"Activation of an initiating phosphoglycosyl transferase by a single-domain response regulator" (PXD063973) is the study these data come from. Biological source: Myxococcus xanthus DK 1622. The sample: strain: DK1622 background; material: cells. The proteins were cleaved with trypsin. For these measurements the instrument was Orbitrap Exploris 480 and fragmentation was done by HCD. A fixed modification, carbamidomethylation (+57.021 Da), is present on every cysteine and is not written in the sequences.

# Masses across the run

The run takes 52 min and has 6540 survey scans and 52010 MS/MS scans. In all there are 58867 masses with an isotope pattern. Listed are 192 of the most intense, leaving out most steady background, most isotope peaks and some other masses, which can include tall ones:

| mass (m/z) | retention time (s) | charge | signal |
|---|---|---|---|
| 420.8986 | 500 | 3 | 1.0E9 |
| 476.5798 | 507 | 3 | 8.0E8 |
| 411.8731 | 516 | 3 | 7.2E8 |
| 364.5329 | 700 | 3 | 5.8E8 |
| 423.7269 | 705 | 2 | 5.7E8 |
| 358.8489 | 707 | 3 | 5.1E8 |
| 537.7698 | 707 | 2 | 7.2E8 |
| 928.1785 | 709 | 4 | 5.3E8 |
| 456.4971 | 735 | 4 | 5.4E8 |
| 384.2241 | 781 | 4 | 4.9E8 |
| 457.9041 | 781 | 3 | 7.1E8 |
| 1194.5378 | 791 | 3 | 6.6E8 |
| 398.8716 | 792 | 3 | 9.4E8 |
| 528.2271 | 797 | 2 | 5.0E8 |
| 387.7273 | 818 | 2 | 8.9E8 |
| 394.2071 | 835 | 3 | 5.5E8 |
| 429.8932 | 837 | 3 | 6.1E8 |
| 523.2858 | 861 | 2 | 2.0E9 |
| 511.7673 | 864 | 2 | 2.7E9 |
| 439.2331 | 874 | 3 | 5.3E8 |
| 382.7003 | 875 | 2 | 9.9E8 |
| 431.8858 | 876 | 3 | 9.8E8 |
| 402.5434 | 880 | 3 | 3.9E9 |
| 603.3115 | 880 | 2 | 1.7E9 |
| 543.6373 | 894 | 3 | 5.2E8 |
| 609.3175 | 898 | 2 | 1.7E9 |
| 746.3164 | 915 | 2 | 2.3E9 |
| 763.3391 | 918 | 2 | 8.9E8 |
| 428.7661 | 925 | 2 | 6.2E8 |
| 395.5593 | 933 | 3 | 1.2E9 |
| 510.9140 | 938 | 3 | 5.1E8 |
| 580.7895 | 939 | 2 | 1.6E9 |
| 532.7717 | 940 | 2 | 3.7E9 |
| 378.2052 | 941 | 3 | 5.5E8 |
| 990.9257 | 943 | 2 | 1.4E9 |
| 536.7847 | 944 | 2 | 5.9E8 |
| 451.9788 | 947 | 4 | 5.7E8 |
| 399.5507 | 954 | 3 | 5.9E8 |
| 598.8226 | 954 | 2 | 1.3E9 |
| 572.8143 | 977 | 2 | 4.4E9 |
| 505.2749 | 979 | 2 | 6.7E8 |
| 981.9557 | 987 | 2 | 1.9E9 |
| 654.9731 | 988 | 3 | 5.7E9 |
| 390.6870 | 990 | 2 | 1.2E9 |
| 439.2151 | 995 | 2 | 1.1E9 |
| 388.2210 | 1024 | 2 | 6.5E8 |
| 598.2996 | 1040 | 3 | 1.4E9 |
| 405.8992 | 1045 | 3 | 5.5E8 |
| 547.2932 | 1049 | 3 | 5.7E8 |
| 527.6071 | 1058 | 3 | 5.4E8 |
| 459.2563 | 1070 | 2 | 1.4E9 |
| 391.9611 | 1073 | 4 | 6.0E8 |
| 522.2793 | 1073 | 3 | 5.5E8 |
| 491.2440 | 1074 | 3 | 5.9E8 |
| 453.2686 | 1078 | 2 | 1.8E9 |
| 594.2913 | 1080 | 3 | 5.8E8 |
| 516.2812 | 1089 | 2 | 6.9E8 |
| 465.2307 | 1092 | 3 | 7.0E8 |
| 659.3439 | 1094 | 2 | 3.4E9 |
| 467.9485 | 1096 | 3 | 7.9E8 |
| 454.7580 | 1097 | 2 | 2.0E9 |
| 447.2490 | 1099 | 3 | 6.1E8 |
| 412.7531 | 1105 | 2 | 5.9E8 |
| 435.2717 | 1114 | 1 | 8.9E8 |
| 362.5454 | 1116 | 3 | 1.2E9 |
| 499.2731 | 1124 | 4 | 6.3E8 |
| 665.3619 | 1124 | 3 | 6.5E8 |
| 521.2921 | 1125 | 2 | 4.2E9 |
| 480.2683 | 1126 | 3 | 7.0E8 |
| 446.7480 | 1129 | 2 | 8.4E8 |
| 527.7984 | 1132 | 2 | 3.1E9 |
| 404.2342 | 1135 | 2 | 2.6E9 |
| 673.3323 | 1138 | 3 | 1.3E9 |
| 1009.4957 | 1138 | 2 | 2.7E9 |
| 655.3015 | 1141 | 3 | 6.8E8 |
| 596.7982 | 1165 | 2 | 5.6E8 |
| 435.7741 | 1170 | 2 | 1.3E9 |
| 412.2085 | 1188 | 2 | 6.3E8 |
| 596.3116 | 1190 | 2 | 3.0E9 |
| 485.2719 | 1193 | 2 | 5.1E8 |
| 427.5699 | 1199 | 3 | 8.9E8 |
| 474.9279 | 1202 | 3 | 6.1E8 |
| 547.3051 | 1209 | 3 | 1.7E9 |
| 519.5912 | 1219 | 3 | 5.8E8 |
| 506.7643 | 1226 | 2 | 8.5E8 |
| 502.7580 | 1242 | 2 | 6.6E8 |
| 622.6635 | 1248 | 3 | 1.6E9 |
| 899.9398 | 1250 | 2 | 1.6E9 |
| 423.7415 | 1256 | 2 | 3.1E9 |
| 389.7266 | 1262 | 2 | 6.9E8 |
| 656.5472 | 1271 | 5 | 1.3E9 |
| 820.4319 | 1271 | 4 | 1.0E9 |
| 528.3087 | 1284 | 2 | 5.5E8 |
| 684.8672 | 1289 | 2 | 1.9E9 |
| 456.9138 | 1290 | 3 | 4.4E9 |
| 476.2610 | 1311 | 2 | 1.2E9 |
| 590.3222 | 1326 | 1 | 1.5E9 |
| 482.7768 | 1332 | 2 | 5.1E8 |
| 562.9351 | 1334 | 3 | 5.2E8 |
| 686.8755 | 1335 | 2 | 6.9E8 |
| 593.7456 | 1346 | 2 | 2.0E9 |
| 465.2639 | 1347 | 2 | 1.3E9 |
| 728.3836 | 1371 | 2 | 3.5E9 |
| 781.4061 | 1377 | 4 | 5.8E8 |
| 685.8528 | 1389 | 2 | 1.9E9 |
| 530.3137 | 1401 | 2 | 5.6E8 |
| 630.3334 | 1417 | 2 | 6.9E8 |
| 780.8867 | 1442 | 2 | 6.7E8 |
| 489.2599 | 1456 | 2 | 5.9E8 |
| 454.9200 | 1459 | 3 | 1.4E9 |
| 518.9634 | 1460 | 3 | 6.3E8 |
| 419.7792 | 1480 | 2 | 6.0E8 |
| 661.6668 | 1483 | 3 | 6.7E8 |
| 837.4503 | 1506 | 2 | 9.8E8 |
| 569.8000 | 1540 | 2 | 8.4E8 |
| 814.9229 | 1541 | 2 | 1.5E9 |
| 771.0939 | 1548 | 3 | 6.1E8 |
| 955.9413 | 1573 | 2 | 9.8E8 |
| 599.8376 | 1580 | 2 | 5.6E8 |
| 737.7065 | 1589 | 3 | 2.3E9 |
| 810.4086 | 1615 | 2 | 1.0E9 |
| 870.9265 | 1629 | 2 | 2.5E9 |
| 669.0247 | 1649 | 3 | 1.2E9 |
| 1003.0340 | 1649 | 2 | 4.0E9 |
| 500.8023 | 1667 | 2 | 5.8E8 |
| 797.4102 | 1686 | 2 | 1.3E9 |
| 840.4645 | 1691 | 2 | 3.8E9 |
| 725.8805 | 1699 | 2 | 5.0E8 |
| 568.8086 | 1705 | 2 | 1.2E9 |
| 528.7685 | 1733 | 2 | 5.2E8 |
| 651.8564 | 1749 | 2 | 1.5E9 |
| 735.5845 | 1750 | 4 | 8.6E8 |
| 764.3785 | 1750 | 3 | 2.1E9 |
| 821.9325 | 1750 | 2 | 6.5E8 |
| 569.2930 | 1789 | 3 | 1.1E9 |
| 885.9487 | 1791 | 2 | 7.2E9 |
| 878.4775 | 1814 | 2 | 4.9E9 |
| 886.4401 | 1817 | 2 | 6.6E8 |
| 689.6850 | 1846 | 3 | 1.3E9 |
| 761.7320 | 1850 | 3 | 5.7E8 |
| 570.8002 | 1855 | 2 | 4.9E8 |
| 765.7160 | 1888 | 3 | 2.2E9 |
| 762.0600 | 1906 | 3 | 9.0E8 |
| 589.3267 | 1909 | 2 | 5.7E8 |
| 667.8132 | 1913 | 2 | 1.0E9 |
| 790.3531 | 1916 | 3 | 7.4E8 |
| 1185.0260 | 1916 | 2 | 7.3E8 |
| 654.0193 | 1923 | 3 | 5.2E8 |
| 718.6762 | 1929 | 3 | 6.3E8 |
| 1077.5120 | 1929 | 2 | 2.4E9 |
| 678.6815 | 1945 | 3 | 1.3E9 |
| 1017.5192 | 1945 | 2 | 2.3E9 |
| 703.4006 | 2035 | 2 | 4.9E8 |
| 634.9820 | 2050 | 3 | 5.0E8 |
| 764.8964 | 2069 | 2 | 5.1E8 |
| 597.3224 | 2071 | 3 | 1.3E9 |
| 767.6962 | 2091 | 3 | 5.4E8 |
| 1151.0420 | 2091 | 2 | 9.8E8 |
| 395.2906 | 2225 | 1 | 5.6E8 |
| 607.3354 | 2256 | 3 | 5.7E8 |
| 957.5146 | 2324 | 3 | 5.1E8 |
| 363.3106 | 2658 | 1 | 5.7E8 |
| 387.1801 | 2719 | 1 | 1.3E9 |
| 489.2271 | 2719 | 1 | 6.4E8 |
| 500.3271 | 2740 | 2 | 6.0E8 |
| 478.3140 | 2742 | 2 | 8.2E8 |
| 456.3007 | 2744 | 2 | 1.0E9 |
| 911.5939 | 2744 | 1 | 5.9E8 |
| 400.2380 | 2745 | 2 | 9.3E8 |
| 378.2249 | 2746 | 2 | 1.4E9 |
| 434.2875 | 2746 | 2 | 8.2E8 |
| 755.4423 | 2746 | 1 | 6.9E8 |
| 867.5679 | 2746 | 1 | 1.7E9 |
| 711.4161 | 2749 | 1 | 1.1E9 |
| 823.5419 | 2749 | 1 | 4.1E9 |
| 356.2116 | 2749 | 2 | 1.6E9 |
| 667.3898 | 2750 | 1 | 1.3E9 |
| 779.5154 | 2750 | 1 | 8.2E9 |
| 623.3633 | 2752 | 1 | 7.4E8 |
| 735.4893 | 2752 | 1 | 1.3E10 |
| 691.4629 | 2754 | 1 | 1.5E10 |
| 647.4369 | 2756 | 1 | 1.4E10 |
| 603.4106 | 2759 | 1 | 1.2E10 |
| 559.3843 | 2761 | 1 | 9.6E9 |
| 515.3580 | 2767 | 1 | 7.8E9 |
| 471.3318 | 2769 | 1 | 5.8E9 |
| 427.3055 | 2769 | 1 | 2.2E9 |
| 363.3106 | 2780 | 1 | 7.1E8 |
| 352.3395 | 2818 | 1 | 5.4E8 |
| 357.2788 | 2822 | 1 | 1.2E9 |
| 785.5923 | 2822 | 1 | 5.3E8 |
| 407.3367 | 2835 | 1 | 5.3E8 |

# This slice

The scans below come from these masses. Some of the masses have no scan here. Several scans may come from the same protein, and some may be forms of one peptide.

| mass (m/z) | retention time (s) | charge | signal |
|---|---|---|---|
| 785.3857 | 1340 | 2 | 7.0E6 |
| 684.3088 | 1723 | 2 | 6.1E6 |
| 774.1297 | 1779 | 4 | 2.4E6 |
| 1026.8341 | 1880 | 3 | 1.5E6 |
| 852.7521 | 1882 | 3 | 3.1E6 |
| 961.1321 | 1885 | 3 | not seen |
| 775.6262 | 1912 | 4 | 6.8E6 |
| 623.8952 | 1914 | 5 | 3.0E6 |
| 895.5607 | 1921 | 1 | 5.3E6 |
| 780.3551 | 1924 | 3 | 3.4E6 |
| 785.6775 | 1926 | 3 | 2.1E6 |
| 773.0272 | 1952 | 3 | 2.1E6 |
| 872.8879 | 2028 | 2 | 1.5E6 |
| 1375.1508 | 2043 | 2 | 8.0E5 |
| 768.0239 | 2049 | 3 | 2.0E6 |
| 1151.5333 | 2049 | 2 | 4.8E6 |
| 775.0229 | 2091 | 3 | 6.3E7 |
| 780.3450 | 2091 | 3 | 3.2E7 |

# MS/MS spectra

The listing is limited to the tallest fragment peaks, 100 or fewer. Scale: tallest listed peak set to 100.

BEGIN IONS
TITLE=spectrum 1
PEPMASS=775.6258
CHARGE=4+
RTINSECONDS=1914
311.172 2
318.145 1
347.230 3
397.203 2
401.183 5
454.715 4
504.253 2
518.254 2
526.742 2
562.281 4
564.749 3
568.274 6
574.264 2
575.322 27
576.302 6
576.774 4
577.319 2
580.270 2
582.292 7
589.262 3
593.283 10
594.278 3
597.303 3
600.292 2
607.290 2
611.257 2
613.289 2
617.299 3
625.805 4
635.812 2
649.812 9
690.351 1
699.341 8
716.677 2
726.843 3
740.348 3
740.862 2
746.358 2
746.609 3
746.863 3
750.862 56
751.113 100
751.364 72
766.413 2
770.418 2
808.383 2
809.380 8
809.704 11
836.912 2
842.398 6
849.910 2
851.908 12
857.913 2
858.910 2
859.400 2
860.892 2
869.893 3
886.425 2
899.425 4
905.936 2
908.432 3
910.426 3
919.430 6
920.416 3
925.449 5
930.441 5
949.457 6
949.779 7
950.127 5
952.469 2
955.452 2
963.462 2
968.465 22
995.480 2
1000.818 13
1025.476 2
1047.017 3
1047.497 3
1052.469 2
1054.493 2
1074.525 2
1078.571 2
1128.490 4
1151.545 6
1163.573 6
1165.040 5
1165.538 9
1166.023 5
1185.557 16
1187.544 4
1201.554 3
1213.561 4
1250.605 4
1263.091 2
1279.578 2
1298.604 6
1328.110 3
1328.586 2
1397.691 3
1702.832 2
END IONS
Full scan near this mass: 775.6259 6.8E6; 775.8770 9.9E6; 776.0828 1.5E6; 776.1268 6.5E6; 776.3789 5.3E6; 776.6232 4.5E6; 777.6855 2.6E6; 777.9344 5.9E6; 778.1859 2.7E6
Peak assignments: nothing assigned
Suggested sequence: none found

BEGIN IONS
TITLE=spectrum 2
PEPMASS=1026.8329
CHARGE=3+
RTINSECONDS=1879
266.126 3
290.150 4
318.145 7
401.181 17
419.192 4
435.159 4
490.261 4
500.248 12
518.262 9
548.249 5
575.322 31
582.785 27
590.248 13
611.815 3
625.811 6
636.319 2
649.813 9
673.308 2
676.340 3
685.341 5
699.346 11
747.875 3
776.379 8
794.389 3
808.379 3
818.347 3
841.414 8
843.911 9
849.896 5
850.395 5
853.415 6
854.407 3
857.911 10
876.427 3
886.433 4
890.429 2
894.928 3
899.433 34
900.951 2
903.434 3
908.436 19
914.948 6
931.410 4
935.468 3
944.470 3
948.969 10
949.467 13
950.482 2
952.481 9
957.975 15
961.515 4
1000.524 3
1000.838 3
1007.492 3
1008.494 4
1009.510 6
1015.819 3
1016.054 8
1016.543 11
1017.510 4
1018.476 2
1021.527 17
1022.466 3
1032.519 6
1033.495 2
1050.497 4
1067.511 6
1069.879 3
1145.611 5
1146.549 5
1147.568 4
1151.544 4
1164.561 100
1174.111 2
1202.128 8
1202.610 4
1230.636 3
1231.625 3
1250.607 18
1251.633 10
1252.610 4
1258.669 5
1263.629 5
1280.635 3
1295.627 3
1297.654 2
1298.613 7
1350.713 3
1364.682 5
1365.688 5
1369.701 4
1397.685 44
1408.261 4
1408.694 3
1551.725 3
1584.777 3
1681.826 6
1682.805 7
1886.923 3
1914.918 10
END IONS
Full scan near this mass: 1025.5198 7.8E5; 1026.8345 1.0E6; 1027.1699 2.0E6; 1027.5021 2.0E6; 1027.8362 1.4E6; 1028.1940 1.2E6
Peak assignments: 575.32 [y5] | 853.42 [y7 +YD] | 952.48 [y8 +V] | 1067.51 [y9 +N[Deamidated]] | 1164.56 [y10 +P] | 582.79 [y10²⁺] | 1263.63 [y11 +V] | 1364.68 [y12 +T] | 1584.78 [y14 +GY] | 1681.83 [y15 +P] | 841.41 [y15²⁺] | 914.95 [y16²⁺ +F] | 1007.49 [b10] | 1151.54 [b12 +SG] | 1250.61 [b13 +V] | 625.81 [b13²⁺] | 1397.69 [b14 +F] | 699.35 [b14²⁺] | 747.88 [b15²⁺ +P] | 776.38 [b16²⁺ +G] | 857.91 [b17²⁺ +Y] | 908.44 [b18²⁺ +T] | 1914.92 [b19 +V] | 957.98 [b19²⁺] | 1252.61 [b24²⁺] | 935.47 [y8-NH3] | 1050.50 [y9-NH3] | 1146.55 [y10-H2O] | 899.43 [b18-H2O²⁺] | 948.97 [b19-H2O²⁺] | 949.47 [b19-NH3²⁺] | 318.15 [int(PGY)] | 419.19 [int(PGYT)] | 518.26 [int(PGYTV)] | 590.25 [int(PN[Deamidated]VYD)] | 1365.69 [y12+i]
Suggested sequence: VPGGPNVRDDSGVFPGYTVPN[Deamidated]VYDPMISK
Certainty: fairly high
From: Propionyl-CoA carboxylase, alpha subunit (pccA, Q1DDA2)

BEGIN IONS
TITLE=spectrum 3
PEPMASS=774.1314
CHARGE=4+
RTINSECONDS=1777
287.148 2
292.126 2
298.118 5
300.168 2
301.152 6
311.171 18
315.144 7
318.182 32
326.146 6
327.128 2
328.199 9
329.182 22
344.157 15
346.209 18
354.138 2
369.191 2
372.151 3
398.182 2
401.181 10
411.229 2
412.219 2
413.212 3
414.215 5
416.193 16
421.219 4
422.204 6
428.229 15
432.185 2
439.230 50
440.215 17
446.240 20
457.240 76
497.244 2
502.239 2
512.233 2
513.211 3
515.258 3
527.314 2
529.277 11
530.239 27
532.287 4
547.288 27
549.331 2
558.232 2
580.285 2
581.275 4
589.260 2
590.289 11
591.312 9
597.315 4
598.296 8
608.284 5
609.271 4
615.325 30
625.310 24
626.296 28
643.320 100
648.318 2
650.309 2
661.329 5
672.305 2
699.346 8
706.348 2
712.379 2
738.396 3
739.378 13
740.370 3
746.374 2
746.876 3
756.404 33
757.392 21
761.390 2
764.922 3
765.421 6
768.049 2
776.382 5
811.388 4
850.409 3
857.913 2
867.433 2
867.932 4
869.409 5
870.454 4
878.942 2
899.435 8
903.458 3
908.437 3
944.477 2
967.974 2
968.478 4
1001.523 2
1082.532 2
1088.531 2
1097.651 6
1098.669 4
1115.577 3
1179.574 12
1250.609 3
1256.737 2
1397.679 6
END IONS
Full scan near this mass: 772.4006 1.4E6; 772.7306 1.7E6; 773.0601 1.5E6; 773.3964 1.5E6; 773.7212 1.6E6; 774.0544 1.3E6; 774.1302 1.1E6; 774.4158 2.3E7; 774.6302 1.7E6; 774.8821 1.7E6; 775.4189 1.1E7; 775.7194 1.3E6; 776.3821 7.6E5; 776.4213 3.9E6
Compared with scan 2, this peptide measures about 15.02 Da heavier. Shared peaks include scan 2's b13, b14, b14²⁺, b16²⁺, b17²⁺ and b18²⁺. Moved by the same mass, divided by the ion's charge: that scan's y9 to 1082.53, y10 to 1179.57, y10²⁺ to 590.29.
Peak assignments: 591.31 [y5] | 706.35 [y6 +D] | 869.41 [y7 +Y] | 968.48 [y8 +V] | 1082.53 [y9 +N] | 1179.57 [y10 +P] | 590.29 [y10²⁺] | 311.17 [b4] | 1250.61 [b13] | 1397.68 [b14 +F] | 699.35 [b14²⁺] | 776.38 [b16²⁺ +PG] | 857.91 [b17²⁺ +Y] | 908.44 [b18²⁺ +T] | 1115.58 [y10-CH4SO] | 899.44 [b18-H2O²⁺]
Suggested sequence: VPGGPNVRDDSGVFPGYTVPNVYDPM[Oxidation]ISK
Certainty: fairly high
From: Propionyl-CoA carboxylase, alpha subunit (pccA, Q1DDA2)

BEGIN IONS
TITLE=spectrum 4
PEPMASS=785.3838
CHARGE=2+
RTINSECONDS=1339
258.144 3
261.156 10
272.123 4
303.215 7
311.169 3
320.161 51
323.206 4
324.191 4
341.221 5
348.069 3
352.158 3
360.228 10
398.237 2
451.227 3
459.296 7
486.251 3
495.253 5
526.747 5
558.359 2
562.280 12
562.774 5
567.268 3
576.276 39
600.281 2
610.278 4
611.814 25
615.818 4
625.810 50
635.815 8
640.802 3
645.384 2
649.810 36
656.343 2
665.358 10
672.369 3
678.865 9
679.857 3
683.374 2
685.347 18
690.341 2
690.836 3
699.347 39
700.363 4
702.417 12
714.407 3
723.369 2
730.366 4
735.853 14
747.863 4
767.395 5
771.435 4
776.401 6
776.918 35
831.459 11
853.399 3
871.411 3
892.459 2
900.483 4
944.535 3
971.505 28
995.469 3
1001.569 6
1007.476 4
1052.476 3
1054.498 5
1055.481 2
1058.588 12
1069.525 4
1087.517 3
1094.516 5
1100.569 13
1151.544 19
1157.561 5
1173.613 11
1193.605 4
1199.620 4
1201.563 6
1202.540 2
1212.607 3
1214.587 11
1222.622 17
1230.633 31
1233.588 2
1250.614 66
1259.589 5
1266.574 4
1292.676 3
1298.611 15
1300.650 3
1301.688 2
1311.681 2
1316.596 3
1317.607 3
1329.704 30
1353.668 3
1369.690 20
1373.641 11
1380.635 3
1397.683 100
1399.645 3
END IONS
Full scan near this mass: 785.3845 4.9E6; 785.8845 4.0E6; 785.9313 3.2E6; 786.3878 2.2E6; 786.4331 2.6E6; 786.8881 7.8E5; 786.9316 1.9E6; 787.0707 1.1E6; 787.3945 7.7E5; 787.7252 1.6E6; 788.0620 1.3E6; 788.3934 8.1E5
Compared with scan 2, the neutral mass is about 1508.72 Da lighter. Shared peaks include that scan's b10, b12, b13, b13²⁺, b14, b14²⁺ and b15²⁺.
Peak assignments: 320.16 [y3 +FPG] | 1259.59 [y12] | 1373.64 [y14 +GG] | 735.85 [y15²⁺ +P] | 311.17 [b4] | 892.46 [b9] | 1007.48 [b10 +D] | 1094.52 [b11 +S] | 1151.54 [b12 +G] | 576.28 [b12²⁺] | 1250.61 [b13 +V] | 625.81 [b13²⁺] | 1397.68 [b14 +F] | 699.35 [b14²⁺] | 747.86 [b15²⁺ +P] | 1298.61 [y13-H2O] | 649.81 [y13-H2O²⁺] | 495.25 [b10-H2O²⁺] | 567.27 [b12-H2O²⁺] | 1233.59 [b13-NH3] | 1380.64 [b14-NH3] | 690.34 [b14-H2O²⁺] | 690.84 [b14-NH3²⁺] | 1222.62 [a13] | 1369.69 [a14]
Suggested sequence: VPGGPNVRDDSGVFPG
Certainty: high
From: Propionyl-CoA carboxylase, alpha subunit (pccA, Q1DDA2)

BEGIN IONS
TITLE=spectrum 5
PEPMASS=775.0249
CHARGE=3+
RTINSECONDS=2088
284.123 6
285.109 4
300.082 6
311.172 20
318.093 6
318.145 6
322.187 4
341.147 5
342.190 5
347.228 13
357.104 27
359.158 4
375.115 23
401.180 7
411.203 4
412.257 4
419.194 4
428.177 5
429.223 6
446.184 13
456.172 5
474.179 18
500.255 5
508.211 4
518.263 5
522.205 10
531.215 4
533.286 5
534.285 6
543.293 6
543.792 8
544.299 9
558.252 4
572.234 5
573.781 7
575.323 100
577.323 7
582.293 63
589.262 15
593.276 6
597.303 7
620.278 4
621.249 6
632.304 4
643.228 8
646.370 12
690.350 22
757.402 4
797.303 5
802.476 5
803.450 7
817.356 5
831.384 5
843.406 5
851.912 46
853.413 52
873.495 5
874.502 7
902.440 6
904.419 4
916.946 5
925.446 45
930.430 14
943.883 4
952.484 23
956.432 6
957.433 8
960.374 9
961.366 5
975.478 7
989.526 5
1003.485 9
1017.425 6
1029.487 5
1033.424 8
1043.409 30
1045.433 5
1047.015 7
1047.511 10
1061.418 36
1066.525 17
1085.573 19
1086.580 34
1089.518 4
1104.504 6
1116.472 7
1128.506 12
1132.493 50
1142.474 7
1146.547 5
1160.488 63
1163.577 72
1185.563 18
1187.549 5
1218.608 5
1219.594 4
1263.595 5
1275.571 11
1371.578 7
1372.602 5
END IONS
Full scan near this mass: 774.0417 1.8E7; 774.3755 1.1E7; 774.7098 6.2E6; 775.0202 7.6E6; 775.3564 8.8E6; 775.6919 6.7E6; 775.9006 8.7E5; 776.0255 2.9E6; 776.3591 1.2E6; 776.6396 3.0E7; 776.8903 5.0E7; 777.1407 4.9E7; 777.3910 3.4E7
Peak assignments: nothing assigned
Suggested sequence: none found

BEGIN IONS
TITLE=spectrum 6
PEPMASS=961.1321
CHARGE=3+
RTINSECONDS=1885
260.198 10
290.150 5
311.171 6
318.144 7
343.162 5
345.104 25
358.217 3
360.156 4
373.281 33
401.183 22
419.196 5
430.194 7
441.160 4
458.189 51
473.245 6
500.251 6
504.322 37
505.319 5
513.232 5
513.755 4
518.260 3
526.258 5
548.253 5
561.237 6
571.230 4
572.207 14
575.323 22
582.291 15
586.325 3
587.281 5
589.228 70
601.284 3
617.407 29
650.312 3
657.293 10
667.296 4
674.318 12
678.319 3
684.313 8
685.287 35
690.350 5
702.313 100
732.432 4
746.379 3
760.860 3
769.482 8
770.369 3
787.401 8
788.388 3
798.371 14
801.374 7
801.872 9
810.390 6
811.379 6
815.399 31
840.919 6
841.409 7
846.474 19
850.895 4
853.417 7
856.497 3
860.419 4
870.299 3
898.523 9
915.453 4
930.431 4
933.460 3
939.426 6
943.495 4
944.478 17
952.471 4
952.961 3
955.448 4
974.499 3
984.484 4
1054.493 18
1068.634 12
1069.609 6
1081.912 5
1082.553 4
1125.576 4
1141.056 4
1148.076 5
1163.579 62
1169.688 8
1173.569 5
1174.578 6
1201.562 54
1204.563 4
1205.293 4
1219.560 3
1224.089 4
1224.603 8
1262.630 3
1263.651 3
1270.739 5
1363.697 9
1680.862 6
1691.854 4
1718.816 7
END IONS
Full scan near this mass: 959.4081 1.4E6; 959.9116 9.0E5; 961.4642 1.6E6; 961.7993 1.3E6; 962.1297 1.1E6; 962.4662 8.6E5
Peak assignments: 575.32 [y5] | 690.35 [y6 +D] | 853.42 [y7 +Y] | 1163.58 [y10 +PNV] | 582.29 [y10²⁺] | 1363.70 [y12 +TV] | 840.92 [y15²⁺ +PGY] | 1054.49 [b11] | 1201.56 [b12 +F] | 601.28 [b12²⁺] | 678.32 [b14²⁺ +PG] | 1718.82 [b17 +YTV] | 801.37 [b16-H2O²⁺] | 801.87 [b16-NH3²⁺] | 1173.57 [a12] | 311.17 [int(PNV)] | 318.14 [int(PGY)] | 419.20 [int(PGYT)] | 518.26 [int(PGYTV)] | 1174.58 [a12+i]
Suggested sequence: GGPNVRDDSGVFPGYTVPNVYDPMISK
Certainty: fairly high
From: Propionyl-CoA carboxylase, alpha subunit (pccA, Q1DDA2)

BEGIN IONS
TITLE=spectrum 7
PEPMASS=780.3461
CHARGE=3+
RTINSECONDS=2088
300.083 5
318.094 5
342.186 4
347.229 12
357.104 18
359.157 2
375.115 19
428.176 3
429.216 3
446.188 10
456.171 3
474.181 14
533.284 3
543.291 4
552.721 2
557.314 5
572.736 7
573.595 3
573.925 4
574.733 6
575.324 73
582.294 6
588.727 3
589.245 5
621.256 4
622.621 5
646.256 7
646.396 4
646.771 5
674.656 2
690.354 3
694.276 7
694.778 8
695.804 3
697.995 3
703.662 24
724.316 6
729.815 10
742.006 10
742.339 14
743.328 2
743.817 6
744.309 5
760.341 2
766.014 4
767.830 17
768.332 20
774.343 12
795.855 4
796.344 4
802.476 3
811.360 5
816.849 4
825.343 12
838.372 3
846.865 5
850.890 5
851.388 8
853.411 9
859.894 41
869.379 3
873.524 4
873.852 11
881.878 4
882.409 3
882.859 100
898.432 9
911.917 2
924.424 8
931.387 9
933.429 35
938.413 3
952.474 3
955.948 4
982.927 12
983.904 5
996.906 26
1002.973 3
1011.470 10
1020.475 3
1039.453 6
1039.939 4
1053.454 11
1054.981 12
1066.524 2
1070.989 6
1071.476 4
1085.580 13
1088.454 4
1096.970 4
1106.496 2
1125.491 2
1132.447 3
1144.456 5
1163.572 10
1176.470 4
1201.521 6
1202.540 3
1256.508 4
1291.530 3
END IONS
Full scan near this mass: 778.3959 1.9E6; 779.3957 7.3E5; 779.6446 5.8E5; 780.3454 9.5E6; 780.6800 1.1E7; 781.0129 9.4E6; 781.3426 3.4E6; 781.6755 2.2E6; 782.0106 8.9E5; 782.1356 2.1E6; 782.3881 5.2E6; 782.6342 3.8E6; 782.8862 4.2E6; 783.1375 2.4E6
Peak assignments: nothing assigned
Suggested sequence: unknown

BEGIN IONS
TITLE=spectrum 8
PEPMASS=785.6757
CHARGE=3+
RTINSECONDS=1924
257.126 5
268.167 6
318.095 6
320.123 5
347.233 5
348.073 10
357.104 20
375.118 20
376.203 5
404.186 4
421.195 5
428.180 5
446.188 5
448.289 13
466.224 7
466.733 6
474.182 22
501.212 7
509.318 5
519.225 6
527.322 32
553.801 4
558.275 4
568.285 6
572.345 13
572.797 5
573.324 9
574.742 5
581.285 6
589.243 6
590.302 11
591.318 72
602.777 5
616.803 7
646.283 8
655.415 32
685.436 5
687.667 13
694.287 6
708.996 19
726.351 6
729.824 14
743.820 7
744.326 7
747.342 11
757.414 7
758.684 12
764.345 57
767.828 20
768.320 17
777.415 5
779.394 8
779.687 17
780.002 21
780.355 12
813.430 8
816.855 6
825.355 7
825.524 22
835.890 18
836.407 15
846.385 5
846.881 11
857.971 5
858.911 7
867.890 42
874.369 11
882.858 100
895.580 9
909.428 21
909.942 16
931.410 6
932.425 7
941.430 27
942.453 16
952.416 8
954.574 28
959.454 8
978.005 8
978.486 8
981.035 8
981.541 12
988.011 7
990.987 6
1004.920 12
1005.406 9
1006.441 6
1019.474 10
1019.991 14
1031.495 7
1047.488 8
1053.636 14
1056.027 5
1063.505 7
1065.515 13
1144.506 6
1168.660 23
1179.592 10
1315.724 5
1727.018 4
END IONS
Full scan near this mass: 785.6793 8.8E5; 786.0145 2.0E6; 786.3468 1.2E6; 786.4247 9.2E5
Peak assignments: 347.23 [y3 +ISK] | 591.32 [y5 +PM[Oxidation]] | 1006.44 [y8 +VYD[Cation:Ca]] | 867.89 [y15²⁺] | 941.43 [y16²⁺ +F] | 1019.47 [y18²⁺ +GV] | 709.00 [y19³⁺ +S] | 747.34 [y20³⁺ +D] | 318.10 [b3 +DDS] | 375.12 [b4 +G] | 474.18 [b5 +V] | 527.32 [y5-CH4SO] | 835.89 [y15-CH4SO²⁺] | 909.43 [y16-CH4SO²⁺] | 932.43 [y16-H2O²⁺] | 357.10 [b4-H2O] | 446.19 [a5] | 764.35 [precursor-CH4SO³⁺] | 779.69 [precursor-H2O³⁺] | 780.00 [precursor-NH3³⁺]
Suggested sequence: DDSGVFPGYTVPNVYDPM[Oxidation]ISK with a calcium ion in place of two protons (+37.947 Da); the site is not settled
Certainty: low
From: Propionyl-CoA carboxylase, alpha subunit (pccA, Q1DDA2), if the peptide is right

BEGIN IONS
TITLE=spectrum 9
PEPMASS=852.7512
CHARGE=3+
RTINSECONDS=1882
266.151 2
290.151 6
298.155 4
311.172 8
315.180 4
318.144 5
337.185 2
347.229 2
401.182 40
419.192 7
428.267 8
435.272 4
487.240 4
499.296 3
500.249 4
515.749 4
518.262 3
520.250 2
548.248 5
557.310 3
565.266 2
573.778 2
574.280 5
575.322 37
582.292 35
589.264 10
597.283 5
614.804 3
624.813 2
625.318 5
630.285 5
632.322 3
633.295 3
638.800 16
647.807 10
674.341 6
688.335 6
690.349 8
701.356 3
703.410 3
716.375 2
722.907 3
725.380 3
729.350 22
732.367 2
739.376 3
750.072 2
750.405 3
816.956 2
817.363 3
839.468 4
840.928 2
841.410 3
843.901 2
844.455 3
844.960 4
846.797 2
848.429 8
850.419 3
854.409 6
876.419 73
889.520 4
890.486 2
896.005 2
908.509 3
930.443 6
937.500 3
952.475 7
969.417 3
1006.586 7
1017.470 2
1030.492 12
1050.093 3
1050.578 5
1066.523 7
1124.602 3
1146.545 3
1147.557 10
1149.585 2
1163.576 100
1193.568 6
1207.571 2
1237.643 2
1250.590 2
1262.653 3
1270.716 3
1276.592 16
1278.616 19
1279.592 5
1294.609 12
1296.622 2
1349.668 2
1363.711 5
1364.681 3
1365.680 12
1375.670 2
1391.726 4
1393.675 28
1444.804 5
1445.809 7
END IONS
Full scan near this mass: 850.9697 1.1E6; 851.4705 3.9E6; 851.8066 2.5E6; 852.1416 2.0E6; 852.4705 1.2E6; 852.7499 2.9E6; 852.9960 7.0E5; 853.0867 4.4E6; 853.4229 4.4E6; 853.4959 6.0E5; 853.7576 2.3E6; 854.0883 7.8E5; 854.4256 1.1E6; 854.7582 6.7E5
Relative to scan 6, this peptide measures about 325.14 Da lighter. Shared peaks include scan 6's y5, y6, y10, y10²⁺ and y15²⁺. Shifted by that mass, divided by the ion's charge: that scan's b11 to 729.35 (b7 here), b12 to 876.42 (b8 here), b14²⁺ to 515.75 (b10²⁺ here), b17 to 1393.68 (b13 here).
Peak assignments: 347.23 [y3 +ISK] | 575.32 [y5 +PM] | 690.35 [y6 +D] | 952.48 [y8 +VY] | 1066.52 [y9 +N] | 1163.58 [y10 +P] | 582.29 [y10²⁺] | 1262.65 [y11 +V] | 840.93 [y15²⁺] | 630.29 [b6] | 729.35 [b7 +V] | 876.42 [b8 +F] | 487.24 [b9²⁺ +P] | 1030.49 [b10 +G] | 515.75 [b10²⁺] | 1193.57 [b11 +Y] | 597.28 [b11²⁺] | 1294.61 [b12 +T] | 647.81 [b12²⁺] | 1393.68 [b13 +V] | 557.31 [y5-H2O] | 1146.55 [y10-NH3] | 573.78 [y10-NH3²⁺] | 1276.59 [b12-H2O] | 638.80 [b12-H2O²⁺] | 1375.67 [b13-H2O] | 688.34 [b13-H2O²⁺] | 843.90 [b16-NH3²⁺] | 701.36 [a7] | 848.43 [a8] | 1365.68 [a13] | 311.17 [int(VPN)] | 318.14 [int(PGY)] | 419.19 [int(PGYT)] | 518.26 [int(PGYTV)] | 589.26 [int(PNVYD)]
Suggested sequence: VRDDSGVFPGYTVPNVYDPMISK
Certainty: high
From: Propionyl-CoA carboxylase, alpha subunit (pccA, Q1DDA2)

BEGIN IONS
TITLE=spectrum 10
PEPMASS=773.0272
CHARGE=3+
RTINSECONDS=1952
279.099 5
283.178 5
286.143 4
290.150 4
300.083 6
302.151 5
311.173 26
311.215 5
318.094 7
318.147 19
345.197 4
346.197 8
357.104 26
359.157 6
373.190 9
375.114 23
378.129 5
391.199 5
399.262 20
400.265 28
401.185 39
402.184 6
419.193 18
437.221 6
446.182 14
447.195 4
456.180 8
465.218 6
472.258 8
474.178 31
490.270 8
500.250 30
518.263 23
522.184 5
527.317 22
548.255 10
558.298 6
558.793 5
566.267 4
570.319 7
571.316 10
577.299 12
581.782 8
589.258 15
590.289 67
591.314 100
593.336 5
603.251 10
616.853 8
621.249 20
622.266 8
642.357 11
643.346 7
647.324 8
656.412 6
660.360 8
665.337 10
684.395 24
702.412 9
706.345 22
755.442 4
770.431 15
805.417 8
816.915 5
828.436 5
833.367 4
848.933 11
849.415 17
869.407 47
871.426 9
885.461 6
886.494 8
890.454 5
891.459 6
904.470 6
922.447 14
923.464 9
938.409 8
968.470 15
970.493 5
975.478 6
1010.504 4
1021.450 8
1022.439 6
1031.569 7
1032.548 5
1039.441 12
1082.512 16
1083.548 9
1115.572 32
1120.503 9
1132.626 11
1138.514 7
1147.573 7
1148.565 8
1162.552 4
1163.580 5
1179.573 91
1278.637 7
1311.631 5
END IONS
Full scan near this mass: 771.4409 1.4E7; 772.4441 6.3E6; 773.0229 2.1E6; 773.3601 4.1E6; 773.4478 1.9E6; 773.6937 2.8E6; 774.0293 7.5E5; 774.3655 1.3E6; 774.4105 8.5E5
Relative to scan 3, the neutral mass is about 776.44 Da lighter. Shared peaks include scan 3's y5, y6, y7, y8, y9, y10 and y10²⁺. Shifted by that mass: that scan's b13 to 474.18 (b5 here), b14 to 621.25 (b6 here).
Peak assignments: 591.31 [y5] | 706.35 [y6 +D] | 869.41 [y7 +Y] | 968.47 [y8 +V] | 1082.51 [y9 +N] | 1179.57 [y10 +P] | 590.29 [y10²⁺] | 1278.64 [y11 +V] | 848.93 [y15²⁺] | 922.45 [y16²⁺ +F] | 318.09 [b3 +DDS] | 375.11 [b4 +G] | 474.18 [b5 +V] | 621.25 [b6 +F] | 1039.44 [b10] | 1138.51 [b11 +V] | 527.32 [y5-CH4SO] | 1115.57 [y10-CH4SO] | 1162.55 [y10-NH3] | 581.78 [y10-NH3²⁺] | 816.92 [y15-CH4SO²⁺] | 890.45 [y16-CH4SO²⁺] | 300.08 [b3-H2O] | 357.10 [b4-H2O] | 456.18 [b5-H2O] | 603.25 [b6-H2O] | 1120.50 [b11-H2O] | 279.10 [int(YD)] | 302.15 [int(FPG)] | 311.17 [int(VPN)] | 318.15 [int(PGY)] | 359.16 [int(DSGV)] | 391.20 [int(SGVF)] | 419.19 [int(PGYT)] | 518.26 [int(PGYTV)] | 589.26 [int(PNVYD)]
Suggested sequence: DDSGVFPGYTVPNVYDPM[Oxidation]ISK
Certainty: high
From: Propionyl-CoA carboxylase, alpha subunit (pccA, Q1DDA2)

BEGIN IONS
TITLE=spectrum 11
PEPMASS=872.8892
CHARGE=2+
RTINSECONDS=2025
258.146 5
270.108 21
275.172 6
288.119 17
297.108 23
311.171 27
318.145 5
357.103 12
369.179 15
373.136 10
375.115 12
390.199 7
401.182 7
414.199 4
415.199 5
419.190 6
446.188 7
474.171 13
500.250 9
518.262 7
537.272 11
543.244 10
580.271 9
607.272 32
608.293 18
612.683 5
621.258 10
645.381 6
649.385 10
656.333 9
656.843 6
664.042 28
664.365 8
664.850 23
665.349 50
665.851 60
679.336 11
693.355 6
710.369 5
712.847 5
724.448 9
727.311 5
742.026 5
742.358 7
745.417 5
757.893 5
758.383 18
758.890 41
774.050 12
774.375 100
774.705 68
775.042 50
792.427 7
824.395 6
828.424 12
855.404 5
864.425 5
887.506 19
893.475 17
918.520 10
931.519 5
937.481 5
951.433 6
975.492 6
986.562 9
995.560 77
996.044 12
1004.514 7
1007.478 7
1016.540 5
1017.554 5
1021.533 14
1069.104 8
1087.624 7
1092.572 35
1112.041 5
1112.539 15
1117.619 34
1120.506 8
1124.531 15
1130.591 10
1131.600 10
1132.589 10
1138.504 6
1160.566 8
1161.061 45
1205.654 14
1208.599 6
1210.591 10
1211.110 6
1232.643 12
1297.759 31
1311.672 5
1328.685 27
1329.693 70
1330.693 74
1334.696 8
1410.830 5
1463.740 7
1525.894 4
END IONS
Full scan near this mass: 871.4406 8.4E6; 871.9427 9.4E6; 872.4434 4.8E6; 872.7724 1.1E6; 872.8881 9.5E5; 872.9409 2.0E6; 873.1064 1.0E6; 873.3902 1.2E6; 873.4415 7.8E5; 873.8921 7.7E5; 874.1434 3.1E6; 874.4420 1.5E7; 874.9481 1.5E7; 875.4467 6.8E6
Peak assignments: 297.11 [y2 +YD] | 607.27 [y5 +PNV] | 1124.53 [y10] | 375.12 [b4] | 621.26 [b6 +VF] | 1138.50 [b11] | 357.10 [b4-H2O]
Suggested sequence: DDSGVFPGYTVPNVYD
Certainty: low
From: Propionyl-CoA carboxylase, alpha subunit (pccA, Q1DDA2), if the peptide is right

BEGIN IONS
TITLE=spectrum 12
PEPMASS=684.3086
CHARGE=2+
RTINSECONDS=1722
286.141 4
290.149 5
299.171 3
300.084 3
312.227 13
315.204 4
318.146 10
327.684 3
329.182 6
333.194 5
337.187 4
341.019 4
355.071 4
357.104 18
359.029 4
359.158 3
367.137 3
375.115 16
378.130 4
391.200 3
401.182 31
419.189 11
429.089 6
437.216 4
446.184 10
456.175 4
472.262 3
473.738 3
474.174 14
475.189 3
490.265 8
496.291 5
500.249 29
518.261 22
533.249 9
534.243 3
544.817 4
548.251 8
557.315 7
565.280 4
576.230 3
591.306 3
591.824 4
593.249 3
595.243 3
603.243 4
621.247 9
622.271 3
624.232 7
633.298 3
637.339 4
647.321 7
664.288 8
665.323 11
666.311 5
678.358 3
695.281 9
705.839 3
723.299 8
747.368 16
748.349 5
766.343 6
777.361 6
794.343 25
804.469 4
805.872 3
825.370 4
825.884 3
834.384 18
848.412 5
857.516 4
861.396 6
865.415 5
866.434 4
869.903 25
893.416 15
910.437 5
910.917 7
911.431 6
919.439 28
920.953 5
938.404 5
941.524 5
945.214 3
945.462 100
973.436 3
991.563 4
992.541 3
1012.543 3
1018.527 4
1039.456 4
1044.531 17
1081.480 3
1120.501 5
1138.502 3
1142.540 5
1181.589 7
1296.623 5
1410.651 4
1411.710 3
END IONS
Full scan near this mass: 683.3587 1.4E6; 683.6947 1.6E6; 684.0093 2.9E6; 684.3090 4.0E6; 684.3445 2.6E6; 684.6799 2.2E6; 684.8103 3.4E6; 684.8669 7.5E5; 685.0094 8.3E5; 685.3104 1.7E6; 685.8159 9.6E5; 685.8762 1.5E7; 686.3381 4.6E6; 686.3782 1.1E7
Relative to scan 10, this peptide measures about 949.46 Da lighter. The peaks in common include that scan's b4, b5, b6, b10 and b11. Shifted by that mass: scan 10's y11 to 329.18 (y3 here).
Peak assignments: 329.18 [y3 +VPN] | 747.37 [y7] | 375.12 [b4] | 474.17 [b5 +V] | 621.25 [b6 +F] | 938.40 [b9 +PGY] | 1039.46 [b10 +T] | 1138.50 [b11 +V] | 633.30 [y6-NH3] | 300.08 [b3-H2O] | 357.10 [b4-H2O] | 456.18 [b5-H2O] | 603.24 [b6-H2O] | 1120.50 [b11-H2O]
Suggested sequence: DDSGVFPGYTVPN
Certainty: medium
From: Propionyl-CoA carboxylase, alpha subunit (pccA, Q1DDA2), if the peptide is right

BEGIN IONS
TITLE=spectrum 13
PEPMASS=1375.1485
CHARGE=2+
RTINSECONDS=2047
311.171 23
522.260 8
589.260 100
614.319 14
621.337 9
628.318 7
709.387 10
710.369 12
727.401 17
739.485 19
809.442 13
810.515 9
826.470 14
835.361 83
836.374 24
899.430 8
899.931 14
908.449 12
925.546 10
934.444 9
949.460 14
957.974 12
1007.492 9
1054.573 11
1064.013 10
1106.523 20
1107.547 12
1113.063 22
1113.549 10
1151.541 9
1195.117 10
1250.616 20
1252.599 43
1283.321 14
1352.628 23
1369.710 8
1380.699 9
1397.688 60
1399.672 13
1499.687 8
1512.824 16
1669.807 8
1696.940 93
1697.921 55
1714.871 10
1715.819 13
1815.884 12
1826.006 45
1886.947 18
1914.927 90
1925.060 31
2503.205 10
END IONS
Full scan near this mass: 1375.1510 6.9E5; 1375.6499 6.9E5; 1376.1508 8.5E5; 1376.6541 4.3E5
Relative to scan 4, the neutral mass is about 1179.53 Da heavier. Shared peaks include scan 4's b4, b10, b12, b13 and b14. Moved by the same mass: scan 4's y3 to 1499.69 (y13 here).
Peak assignments: 835.36 [y7] | 934.44 [y8 +V] | 1352.63 [y12] | 1499.69 [y13 +F] | 311.17 [b4] | 522.26 [b6 +PN] | 621.34 [b7 +V] | 1007.49 [b10 +RDD] | 1151.54 [b12 +SG] | 1250.62 [b13 +V] | 1397.69 [b14 +F] | 1815.88 [b18] | 908.45 [b18²⁺] | 1914.93 [b19 +V] | 957.97 [b19²⁺] | 1113.06 [b22²⁺ +PNV] | 2503.21 [b24 +YD] | 899.43 [b18-H2O²⁺] | 899.93 [b18-NH3²⁺] | 949.46 [b19-NH3²⁺] | 1886.95 [a19] | 589.26 [int(PNVYD)]
Suggested sequence: VPGGPNVRDDSGVFPGYTVPNVYDPM
Certainty: fairly high
From: Propionyl-CoA carboxylase, alpha subunit (pccA, Q1DDA2)

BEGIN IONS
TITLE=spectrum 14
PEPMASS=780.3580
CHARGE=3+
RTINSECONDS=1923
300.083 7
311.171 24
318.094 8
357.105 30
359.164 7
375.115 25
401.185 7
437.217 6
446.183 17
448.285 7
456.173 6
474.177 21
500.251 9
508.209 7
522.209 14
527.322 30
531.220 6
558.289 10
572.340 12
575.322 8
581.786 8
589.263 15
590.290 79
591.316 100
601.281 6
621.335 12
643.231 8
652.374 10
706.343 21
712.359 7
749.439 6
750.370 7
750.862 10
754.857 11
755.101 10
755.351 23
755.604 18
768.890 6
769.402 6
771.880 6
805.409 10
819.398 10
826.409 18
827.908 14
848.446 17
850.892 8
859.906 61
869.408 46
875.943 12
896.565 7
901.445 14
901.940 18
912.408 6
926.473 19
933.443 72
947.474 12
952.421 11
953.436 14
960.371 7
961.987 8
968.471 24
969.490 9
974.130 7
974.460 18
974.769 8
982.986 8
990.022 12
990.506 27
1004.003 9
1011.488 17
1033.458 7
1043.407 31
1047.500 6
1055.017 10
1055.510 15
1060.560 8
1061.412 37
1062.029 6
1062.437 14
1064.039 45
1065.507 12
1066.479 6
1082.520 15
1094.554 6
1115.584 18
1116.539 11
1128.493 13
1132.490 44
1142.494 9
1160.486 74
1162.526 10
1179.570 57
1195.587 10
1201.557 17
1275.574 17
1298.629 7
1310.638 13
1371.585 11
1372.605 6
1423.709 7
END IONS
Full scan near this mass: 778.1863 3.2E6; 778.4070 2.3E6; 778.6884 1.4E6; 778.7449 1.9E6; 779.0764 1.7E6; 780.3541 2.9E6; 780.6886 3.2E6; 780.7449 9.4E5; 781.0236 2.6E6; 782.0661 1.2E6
Peak assignments: nothing assigned
Suggested sequence: unassigned

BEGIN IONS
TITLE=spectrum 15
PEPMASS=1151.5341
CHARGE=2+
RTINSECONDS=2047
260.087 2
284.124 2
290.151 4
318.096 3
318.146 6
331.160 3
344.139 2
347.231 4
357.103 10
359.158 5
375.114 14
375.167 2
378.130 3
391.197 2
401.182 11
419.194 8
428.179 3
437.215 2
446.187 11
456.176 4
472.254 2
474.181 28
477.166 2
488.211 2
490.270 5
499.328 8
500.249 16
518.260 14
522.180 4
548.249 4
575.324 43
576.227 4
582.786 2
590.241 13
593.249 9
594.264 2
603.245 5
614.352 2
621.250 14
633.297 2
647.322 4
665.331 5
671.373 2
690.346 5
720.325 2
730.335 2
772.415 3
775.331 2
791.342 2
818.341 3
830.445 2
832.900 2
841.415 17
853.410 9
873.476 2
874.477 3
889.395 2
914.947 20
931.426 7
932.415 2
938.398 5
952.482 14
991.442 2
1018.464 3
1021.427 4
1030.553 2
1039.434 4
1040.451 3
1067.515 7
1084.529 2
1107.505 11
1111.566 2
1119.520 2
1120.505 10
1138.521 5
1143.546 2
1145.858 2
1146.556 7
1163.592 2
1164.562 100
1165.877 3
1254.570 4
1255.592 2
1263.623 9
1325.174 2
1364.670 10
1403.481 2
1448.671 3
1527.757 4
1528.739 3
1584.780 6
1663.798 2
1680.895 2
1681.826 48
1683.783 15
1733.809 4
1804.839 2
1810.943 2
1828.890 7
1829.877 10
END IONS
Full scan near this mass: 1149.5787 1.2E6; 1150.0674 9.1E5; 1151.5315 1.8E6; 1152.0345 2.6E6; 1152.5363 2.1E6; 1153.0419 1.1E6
Against scan 2, this peptide measures about 776.42 Da lighter. The peaks in common include that scan's y10, y10²⁺, y11, y12, y14, y15, y15²⁺ and y16²⁺. Moved by the same mass: scan 2's b12 to 375.11 (b4 here), b13 to 474.18 (b5 here), b14 to 621.25 (b6 here), b19 to 1138.52 (b11 here).
Peak assignments: 347.23 [y3 +ISK] | 575.32 [y5 +PM] | 690.35 [y6 +D] | 853.41 [y7 +Y] | 952.48 [y8 +V] | 1067.52 [y9 +N[Deamidated]] | 1164.56 [y10 +P] | 582.79 [y10²⁺] | 1263.62 [y11 +V] | 1364.67 [y12 +T] | 1527.76 [y13 +Y] | 1584.78 [y14 +G] | 1681.83 [y15 +P] | 841.42 [y15²⁺] | 1828.89 [y16 +F] | 914.95 [y16²⁺] | 318.10 [b3 +DDS] | 375.11 [b4 +G] | 474.18 [b5 +V] | 621.25 [b6 +F] | 775.33 [b8 +PG] | 938.40 [b9 +Y] | 1039.43 [b10 +T] | 1138.52 [b11 +V] | 1146.56 [y10-H2O] | 1663.80 [y15-H2O] | 832.90 [y15-NH3²⁺] | 357.10 [b4-H2O] | 456.18 [b5-H2O] | 603.25 [b6-H2O] | 1021.43 [b10-H2O] | 1120.51 [b11-H2O] | 446.19 [a5] | 260.09 [int(DSG)] | 318.15 [int(PGY)] | 359.16 [int(DSGV)] | 391.20 [int(SGVF)] | 419.19 [int(PGYT)] | 518.26 [int(PGYTV)]
Suggested sequence: DDSGVFPGYTVPN[Deamidated]VYDPMISK
Certainty: high
From: Propionyl-CoA carboxylase, alpha subunit (pccA, Q1DDA2)

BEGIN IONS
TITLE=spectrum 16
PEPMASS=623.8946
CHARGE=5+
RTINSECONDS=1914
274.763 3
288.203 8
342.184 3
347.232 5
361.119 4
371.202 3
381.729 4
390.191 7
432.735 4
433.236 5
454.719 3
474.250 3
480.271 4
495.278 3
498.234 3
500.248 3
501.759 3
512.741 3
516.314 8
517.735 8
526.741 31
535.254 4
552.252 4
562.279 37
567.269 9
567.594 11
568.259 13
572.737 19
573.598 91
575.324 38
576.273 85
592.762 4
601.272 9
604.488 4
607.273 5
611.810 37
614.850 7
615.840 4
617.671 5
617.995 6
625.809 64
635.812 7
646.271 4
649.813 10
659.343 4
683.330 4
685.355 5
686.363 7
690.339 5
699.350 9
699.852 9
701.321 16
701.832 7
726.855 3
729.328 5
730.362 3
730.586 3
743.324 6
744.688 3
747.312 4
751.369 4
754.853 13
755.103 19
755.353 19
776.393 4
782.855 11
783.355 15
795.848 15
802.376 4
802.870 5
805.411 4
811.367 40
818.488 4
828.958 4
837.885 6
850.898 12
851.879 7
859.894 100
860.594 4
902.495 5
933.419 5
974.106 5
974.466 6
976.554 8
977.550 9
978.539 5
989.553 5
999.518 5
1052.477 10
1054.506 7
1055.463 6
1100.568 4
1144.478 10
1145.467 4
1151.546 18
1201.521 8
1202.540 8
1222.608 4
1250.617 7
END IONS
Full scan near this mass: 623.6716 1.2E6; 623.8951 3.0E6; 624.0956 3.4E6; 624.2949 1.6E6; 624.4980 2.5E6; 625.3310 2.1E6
Peak assignments: 347.23 [y3 +ISK] | 575.32 [y5 +PM] | 1201.52 [y10] | 601.27 [y10²⁺] | 701.32 [y12²⁺ +TV] | 782.86 [y13²⁺ +Y] | 811.37 [y14²⁺ +G] | 859.89 [y15²⁺ +P] | 933.42 [y16²⁺ +F] | 1151.55 [b12] | 576.27 [b12²⁺] | 1250.62 [b13 +V] | 625.81 [b13²⁺] | 699.35 [b14²⁺ +F] | 776.39 [b16²⁺ +PG] | 592.76 [y10-NH3²⁺] | 802.38 [y14-H2O²⁺] | 850.90 [y15-H2O²⁺] | 974.47 [y17-NH3²⁺] | 567.27 [b12-H2O²⁺] | 690.34 [b14-H2O²⁺] | 1054.51 [b21-H2O²⁺] | 342.18 [int(PMI)] | 371.20 [int(VRD)] | 699.85 [b14²⁺+i] | 783.36 [y13²⁺+i]
Suggested sequence: VPGGPNVRDDSGVFPGYTVPNVYDPMISK and a calcium ion in place of two protons (+37.947 Da), position not fixed by the fragments
Certainty: low
From: Propionyl-CoA carboxylase, alpha subunit (pccA, Q1DDA2), if the peptide is right

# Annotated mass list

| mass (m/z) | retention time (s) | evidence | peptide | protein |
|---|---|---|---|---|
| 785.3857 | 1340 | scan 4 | VPGGPNVRDDSGVFPG | pccA |
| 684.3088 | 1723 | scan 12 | DDSGVFPGYTVPN (uncertain) | pccA, if the peptide is right |
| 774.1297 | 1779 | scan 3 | VPGGPNVRDDSGVFPGYTVPNVYDPM[Oxidation]ISK | pccA |
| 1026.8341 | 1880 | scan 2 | VPGGPNVRDDSGVFPGYTVPN[Deamidated]VYDPMISK | pccA |
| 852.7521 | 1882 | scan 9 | VRDDSGVFPGYTVPNVYDPMISK | pccA |
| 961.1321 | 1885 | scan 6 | GGPNVRDDSGVFPGYTVPNVYDPMISK | pccA |
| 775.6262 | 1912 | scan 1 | unassigned | - |
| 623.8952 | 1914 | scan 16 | VPGGPNVRDDSGVFPGYTVPNVYDPMISK and a calcium ion in place of two protons (+37.947 Da), position not fixed by the fragments (only a guess) | pccA, if the peptide is right |
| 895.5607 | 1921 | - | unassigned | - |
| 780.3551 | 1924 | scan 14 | unassigned | - |
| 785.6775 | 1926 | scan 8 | DDSGVFPGYTVPNVYDPM[Oxidation]ISK, carrying a calcium ion in place of two protons (+37.947 Da) at an undetermined site (only a guess) | pccA, if the peptide is right |
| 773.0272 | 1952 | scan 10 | DDSGVFPGYTVPNVYDPM[Oxidation]ISK | pccA |
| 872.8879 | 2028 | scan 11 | DDSGVFPGYTVPNVYD (only a guess) | pccA, if the peptide is right |
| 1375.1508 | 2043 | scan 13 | VPGGPNVRDDSGVFPGYTVPNVYDPM | pccA |
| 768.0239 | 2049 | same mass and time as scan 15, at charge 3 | DDSGVFPGYTVPN[Deamidated]VYDPMISK | pccA |
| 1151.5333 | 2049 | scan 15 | DDSGVFPGYTVPN[Deamidated]VYDPMISK | pccA |
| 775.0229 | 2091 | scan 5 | unassigned | - |
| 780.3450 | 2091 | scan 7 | unassigned | - |

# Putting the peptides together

- Scans 2, 3, 4, 6, 9, 10, 13 and 15: 6 peptides of Propionyl-CoA carboxylase, alpha subunit (pccA, Q1DDA2). These scans cover residues 361-389 of its 505 residues. Scans 8, 11, 12 and 16 may belong here too.